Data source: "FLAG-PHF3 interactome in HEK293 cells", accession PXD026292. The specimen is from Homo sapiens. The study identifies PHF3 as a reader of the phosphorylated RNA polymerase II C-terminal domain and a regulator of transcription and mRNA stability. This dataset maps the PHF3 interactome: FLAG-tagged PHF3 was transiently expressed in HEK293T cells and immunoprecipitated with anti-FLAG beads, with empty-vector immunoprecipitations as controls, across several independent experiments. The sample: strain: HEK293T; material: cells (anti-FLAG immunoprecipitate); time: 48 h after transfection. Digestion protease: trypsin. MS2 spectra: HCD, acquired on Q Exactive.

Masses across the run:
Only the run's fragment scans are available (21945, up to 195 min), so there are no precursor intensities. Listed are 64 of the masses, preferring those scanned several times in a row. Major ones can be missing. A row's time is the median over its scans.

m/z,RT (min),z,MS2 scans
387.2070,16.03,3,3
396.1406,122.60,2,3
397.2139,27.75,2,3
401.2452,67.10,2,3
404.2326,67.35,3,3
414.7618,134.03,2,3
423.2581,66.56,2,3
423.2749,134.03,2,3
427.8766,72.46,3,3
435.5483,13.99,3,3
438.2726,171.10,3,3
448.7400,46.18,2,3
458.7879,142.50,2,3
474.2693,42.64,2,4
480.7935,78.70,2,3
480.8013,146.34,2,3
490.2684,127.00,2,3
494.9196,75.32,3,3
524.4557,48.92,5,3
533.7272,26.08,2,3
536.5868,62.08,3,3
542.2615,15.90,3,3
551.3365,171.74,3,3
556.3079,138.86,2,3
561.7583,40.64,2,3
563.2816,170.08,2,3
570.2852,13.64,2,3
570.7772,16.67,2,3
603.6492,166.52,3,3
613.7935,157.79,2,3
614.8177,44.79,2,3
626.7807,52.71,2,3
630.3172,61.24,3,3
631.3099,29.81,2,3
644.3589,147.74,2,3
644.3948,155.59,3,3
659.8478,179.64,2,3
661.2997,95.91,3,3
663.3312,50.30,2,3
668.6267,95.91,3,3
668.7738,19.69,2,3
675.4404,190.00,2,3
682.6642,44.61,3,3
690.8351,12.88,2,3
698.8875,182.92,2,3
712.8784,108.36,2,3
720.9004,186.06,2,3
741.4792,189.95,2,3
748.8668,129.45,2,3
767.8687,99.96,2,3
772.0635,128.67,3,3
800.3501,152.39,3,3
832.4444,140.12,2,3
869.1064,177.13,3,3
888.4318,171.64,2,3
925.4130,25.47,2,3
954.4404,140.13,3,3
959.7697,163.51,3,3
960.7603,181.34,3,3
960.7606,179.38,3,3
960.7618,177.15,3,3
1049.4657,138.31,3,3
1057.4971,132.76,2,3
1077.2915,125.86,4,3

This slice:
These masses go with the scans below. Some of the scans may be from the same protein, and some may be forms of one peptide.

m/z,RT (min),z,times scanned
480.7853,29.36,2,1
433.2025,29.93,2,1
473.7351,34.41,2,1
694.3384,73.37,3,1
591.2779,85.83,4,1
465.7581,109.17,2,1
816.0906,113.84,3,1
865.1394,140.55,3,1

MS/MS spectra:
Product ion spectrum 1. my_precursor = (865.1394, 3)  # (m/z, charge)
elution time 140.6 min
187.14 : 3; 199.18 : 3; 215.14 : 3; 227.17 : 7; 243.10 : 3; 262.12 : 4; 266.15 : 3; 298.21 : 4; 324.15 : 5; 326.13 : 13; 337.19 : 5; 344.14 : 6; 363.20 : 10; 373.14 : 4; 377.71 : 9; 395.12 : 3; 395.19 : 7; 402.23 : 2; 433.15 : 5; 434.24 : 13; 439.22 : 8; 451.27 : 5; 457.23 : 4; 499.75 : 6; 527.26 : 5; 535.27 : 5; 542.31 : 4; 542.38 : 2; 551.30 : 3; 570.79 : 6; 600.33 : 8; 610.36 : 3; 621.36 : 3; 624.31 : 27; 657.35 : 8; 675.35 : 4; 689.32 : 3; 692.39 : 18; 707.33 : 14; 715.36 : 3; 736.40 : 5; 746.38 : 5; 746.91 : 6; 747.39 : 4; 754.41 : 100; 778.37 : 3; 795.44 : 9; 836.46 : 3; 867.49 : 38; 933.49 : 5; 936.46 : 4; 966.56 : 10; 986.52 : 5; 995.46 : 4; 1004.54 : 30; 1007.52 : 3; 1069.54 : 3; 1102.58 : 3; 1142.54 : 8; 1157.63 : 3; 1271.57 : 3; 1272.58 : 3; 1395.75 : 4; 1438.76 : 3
Annotated peaks:
199.18,a2
227.17,b2
262.12,internal-AW(kyn)
266.15,internal-APP
298.21,b3
324.15,internal-PPE
337.19,internal-PPAA
363.20,internal-APPP
377.71,y8^2+
395.19,internal-APPE
402.23,y4
434.24,internal-PPPAA
527.26,internal-PPAAW(kyn)
600.33,y6
621.36,b6
624.31,internal-PPPAAW(kyn)
657.35,y7
692.39,b7
736.40,y8-H2O
746.91,y15^2+
754.41,y8
795.44,y16^2+
867.49,y9
933.49,b10
966.56,y10
986.52,b11-H2O
1004.54,b11
1395.75,y14
Leading candidate: LLAPPEAPGSAPPPAAW(kyn)VIPGPTTGPK 0.85
Source protein: Calmodulin-regulated spectrin-associated protein 3 (CAMSAP3, Q9P1Y5)

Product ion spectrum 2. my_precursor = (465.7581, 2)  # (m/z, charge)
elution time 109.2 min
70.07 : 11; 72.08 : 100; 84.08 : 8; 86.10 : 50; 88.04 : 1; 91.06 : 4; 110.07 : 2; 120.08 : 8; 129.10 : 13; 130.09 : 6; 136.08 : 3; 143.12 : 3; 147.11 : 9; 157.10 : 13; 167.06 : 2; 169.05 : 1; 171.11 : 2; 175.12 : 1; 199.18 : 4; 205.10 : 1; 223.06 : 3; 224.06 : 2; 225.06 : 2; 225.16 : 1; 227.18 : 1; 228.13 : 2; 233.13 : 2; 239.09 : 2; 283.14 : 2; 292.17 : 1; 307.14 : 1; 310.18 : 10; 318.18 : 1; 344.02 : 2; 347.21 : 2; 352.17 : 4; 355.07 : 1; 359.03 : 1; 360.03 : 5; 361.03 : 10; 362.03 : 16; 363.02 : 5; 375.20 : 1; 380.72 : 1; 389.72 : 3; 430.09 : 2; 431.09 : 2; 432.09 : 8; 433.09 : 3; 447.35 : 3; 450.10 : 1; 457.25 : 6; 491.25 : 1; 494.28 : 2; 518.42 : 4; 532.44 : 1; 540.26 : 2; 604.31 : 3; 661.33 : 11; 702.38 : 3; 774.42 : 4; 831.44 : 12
Annotated peaks:
72.08,immonium V
84.08,immonium K-NH3
86.10,immonium L/I
120.08,immonium F
129.10,a2
130.09,y1-NH3
136.08,immonium Y
143.12,internal-GL-CO
147.11,y1
157.10,b2
171.11,internal-GL
205.10,internal-GF
228.13,internal-GLG
292.17,y2-H2O
310.18,y2
318.18,internal-LGF
352.17,internal-GFF
375.20,internal-GLGF
457.25,y3
604.31,y4
661.33,y5
774.42,y6
831.44,y7
Leading candidate: VGLGFFYK 0.99
Source protein: Calmodulin-regulated spectrin-associated protein 3 (CAMSAP3, Q9P1Y5)

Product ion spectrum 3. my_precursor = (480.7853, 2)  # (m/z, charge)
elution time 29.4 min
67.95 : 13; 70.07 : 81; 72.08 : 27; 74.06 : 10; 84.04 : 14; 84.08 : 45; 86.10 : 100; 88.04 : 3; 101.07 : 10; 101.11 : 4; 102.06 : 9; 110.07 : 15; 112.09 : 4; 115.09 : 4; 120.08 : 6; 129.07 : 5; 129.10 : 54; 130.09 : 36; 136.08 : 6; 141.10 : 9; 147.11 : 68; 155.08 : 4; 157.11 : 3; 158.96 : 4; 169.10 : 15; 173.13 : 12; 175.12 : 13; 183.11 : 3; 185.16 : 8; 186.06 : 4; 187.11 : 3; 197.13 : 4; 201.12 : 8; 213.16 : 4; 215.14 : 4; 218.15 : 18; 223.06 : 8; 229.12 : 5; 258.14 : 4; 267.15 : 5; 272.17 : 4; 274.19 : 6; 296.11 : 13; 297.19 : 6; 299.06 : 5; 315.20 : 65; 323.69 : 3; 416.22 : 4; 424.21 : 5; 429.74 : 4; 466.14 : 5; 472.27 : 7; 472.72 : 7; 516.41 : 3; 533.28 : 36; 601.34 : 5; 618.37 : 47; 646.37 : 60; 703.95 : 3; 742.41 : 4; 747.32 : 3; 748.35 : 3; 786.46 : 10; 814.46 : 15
Annotated peaks:
70.07,immonium P
74.06,immonium T
84.04,immonium Q-NH3
84.08,immonium K-NH3
86.10,immonium L/I
101.07,immonium Q
101.11,immonium K
112.09,immonium R-NH3
120.08,immonium F
129.10,y1-H2O
130.09,y1-NH3
141.10,internal-PA-CO
147.11,y1
169.10,internal-PA
201.12,y2-NH3
218.15,y2
258.14,b4-H2O^2+
267.15,b4^2+
297.19,y3-H2O
315.20,y3
323.69,b5^2+
472.27,prec-NH3^2+
533.28,b4
618.37,a5
646.37,b5
786.46,a7
814.46,b7
Leading candidate: RFTQIPAK 0.95
Source protein: Calmodulin-regulated spectrin-associated protein 3 (CAMSAP3, Q9P1Y5)

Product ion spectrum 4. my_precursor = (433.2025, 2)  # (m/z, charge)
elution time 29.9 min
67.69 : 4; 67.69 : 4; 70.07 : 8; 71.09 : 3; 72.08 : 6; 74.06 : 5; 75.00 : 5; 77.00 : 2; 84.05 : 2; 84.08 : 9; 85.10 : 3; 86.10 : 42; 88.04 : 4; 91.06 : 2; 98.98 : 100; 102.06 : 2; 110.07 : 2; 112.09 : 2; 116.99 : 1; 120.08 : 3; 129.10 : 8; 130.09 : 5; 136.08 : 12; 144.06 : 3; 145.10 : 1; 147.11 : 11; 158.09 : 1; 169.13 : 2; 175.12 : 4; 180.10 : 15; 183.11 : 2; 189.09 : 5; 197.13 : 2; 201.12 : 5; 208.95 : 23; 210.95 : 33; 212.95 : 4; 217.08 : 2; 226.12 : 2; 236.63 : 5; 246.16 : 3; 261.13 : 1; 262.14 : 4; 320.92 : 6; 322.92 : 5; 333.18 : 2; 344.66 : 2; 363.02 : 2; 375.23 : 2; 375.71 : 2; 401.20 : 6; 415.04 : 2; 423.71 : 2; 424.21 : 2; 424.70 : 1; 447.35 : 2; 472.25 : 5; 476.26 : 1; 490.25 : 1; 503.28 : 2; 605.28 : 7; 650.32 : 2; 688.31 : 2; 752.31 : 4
Annotated peaks:
84.08,immonium K-NH3
86.10,immonium L/I
88.04,immonium D
129.10,y1-H2O
130.09,y1-NH3
147.11,y1
197.13,b2-CH4SO
261.13,b2
262.14,y2
375.23,y3
401.20,prec-CH4SO^2+
490.25,y4
605.28,y5
688.31,y6-CH4SO
752.31,y6
Leading candidate: LM(ox)DDLDK 0.99
Source protein: Calmodulin-regulated spectrin-associated protein 3 (CAMSAP3, Q9P1Y5)

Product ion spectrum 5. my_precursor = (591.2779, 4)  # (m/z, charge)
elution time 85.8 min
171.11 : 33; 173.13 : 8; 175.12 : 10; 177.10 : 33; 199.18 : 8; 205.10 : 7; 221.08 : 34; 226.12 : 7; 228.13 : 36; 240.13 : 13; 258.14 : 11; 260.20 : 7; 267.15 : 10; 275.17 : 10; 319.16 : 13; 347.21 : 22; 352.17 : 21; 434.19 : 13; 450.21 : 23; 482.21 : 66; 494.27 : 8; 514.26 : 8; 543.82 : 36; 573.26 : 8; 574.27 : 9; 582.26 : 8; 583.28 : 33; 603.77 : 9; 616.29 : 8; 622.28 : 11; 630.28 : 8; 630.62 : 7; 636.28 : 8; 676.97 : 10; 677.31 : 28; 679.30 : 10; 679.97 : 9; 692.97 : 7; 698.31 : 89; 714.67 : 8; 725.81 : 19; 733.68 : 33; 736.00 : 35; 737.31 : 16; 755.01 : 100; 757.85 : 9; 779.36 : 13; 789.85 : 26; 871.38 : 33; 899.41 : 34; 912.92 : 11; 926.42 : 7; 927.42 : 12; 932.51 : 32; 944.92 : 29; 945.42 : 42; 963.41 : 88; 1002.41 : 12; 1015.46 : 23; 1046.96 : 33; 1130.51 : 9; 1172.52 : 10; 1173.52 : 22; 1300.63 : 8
Annotated peaks:
171.11,internal-GL
177.10,internal-GF-CO
205.10,internal-GF
228.13,internal-GLG
258.14,y2-NH3
275.17,y2
352.17,internal-GFF
450.21,y8-CH4SO^2+
482.21,y8^2+
514.26,b9^2+
603.77,y10^2+
622.28,y5
630.28,y15^3+
679.30,y16^3+
698.31,y17^3+
725.81,y12^2+
736.00,y18^3+
737.31,y6
755.01,y19^3+
757.85,y13-CH4SO^2+
789.85,y13^2+
871.38,y14^2+
899.41,y8-CH4SO
912.92,y15-CH4SO^2+
926.42,b16-H2O^2+
944.92,y15^2+
945.42,y8-H2O
963.41,y8
1046.96,y17^2+
Leading candidate: VGLGFFYKDEDKPEDEM(ox)AQK 0.99
Source protein: Calmodulin-regulated spectrin-associated protein 3 (CAMSAP3, Q9P1Y5)

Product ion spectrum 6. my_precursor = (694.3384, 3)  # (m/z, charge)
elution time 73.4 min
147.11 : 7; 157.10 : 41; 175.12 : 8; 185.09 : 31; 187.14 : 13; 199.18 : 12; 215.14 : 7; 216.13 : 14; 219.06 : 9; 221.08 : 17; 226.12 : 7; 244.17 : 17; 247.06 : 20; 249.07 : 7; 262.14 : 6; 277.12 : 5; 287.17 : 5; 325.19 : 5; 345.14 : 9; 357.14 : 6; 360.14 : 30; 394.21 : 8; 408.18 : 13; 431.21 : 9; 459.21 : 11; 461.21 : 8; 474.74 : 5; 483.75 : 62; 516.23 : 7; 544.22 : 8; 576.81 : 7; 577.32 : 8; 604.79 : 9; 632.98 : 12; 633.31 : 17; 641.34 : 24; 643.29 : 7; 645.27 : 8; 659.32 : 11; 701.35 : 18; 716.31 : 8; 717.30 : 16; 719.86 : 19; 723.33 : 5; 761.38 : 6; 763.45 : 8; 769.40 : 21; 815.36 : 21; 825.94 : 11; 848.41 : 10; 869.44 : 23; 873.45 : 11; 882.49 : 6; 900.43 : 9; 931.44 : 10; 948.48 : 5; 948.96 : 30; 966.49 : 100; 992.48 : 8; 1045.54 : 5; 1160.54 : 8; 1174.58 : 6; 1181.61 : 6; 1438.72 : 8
Annotated peaks:
147.11,y1
157.10,a2
185.09,b2
216.13,internal-SK
219.06,internal-PC(mmts)-CO
244.17,y2
247.06,internal-PC(mmts)
287.17,internal-ASK
345.14,internal-GEAS
360.14,internal-PC(mmts)L
459.21,internal-PC(mmts)LV
474.74,y10-H2O^2+
483.75,y10^2+
516.23,a5
544.22,b5
632.98,y19^3+
633.31,y19^3+ 13C
643.29,b6
645.27,internal-PC(mmts)LVGE
701.35,y7
719.86,y15^2+
769.40,y16^2+
825.94,y17^2+
869.44,y9
948.48,y10-H2O
948.96,y19^2+
966.49,y10
992.48,y20^2+
1181.61,y12
1438.72,y15
Leading candidate: PSPC(mmts)LVGEASKPPAPSEGSPK 0.99
Source protein: Calmodulin-regulated spectrin-associated protein 3 (CAMSAP3, Q9P1Y5)

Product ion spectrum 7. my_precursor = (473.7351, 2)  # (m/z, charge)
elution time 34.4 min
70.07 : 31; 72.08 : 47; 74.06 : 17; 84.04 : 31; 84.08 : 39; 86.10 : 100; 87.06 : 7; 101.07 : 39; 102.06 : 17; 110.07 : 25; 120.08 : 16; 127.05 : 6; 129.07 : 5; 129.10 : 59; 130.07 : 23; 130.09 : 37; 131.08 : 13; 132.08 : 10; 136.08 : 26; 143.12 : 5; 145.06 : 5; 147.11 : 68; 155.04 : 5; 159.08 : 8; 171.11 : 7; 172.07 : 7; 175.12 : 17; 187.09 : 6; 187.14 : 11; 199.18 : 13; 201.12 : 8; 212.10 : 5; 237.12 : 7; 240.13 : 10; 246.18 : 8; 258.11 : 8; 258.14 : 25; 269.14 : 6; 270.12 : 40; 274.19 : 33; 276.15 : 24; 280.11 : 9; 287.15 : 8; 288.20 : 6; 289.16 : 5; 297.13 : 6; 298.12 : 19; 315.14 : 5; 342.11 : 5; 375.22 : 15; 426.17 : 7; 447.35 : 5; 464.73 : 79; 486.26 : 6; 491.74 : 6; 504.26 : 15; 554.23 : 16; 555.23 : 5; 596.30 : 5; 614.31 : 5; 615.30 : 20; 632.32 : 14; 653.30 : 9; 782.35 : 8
Annotated peaks:
72.08,immonium V
84.04,immonium E-H2O
84.08,immonium K-NH3
101.07,a1
102.06,immonium E
129.10,y1-H2O
130.09,y1-NH3
147.11,y1
258.11,internal-QE
258.14,y2-H2O
276.15,y2
287.15,a2
297.13,b2-H2O
298.12,b2-NH3
315.14,b2
375.22,y3
426.17,b3-NH3
464.73,prec-H2O^2+
486.26,y4-H2O
504.26,y4
554.23,b4-H2O
614.31,y5-H2O
615.30,y5-NH3
632.32,y5
653.30,b5-H2O
782.35,b6-H2O
Leading candidate: QWQEVEK 0.99
Source protein: Calmodulin-regulated spectrin-associated protein 3 (CAMSAP3, Q9P1Y5)

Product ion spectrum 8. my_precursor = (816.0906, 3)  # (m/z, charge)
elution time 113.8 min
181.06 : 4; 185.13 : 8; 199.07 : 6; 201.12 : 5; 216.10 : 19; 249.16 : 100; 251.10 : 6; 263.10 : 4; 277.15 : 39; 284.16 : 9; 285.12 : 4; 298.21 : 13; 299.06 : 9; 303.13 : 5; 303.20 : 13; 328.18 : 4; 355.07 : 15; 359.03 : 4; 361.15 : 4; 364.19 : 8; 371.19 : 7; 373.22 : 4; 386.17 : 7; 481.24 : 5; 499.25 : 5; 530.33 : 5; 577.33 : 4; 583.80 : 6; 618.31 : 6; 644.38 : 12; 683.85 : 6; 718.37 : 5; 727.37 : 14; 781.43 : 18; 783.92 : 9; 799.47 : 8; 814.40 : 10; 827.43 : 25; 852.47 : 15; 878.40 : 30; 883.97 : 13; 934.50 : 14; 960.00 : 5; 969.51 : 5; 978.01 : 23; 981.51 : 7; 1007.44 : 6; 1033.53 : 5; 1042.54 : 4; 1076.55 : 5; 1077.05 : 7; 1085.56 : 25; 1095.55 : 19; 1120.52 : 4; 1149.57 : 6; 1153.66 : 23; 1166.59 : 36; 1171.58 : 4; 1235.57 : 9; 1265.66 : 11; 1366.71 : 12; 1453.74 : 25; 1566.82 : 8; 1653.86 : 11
Annotated peaks:
201.12,internal-LS
216.10,internal-SQ
249.16,a2
251.10,internal-YS
277.15,b2
285.12,internal-SQS-H2O
303.13,internal-SQS
303.20,y3
364.19,b3
386.17,internal-ANEA
530.33,y5
583.80,y11^2+
644.38,y6
683.85,y13^2+
718.37,y14-H2O^2+
727.37,y14^2+
781.43,y7
783.92,y15^2+
827.43,y16^2+
852.47,y8
883.97,y17^2+
934.50,y18^2+
969.51,y19-NH3^2+
978.01,y19^2+
981.51,y9
1033.53,y20-NH3^2+
1076.55,y21-H2O^2+
1077.05,y21-NH3^2+
1085.56,y21^2+
1095.55,y10
1149.57,y11-NH3
1166.59,y11
1265.66,y12
1366.71,y13
1453.74,y14
1566.82,y15
1653.86,y16
Leading candidate: IYSQSTLSLSTVANEAHNNLGVK 0.99
Source protein: Calmodulin-regulated spectrin-associated protein 3 (CAMSAP3, Q9P1Y5)

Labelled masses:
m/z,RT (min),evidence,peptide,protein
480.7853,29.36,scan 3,RFTQIPAK,CAMSAP3
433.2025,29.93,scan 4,LM(ox)DDLDK,CAMSAP3
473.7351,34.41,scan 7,QWQEVEK,CAMSAP3
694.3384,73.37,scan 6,PSPC(mmts)LVGEASKPPAPSEGSPK,CAMSAP3
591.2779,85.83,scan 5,VGLGFFYKDEDKPEDEM(ox)AQK,CAMSAP3
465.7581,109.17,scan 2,VGLGFFYK,CAMSAP3
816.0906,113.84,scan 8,IYSQSTLSLSTVANEAHNNLGVK,CAMSAP3
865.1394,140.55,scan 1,LLAPPEAPGSAPPPAAW(kyn)VIPGPTTGPK,CAMSAP3

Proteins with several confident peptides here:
- Scans 1, 2, 3, 4, 5, 6, 7 and 8: 8 peptides of Calmodulin-regulated spectrin-associated protein 3 (CAMSAP3, Q9P1Y5). These scans cover residues 529-549, 727-753, 883-902, 922-928, 990-996, 1044-1066 and 1210-1217 of its 1249 residues.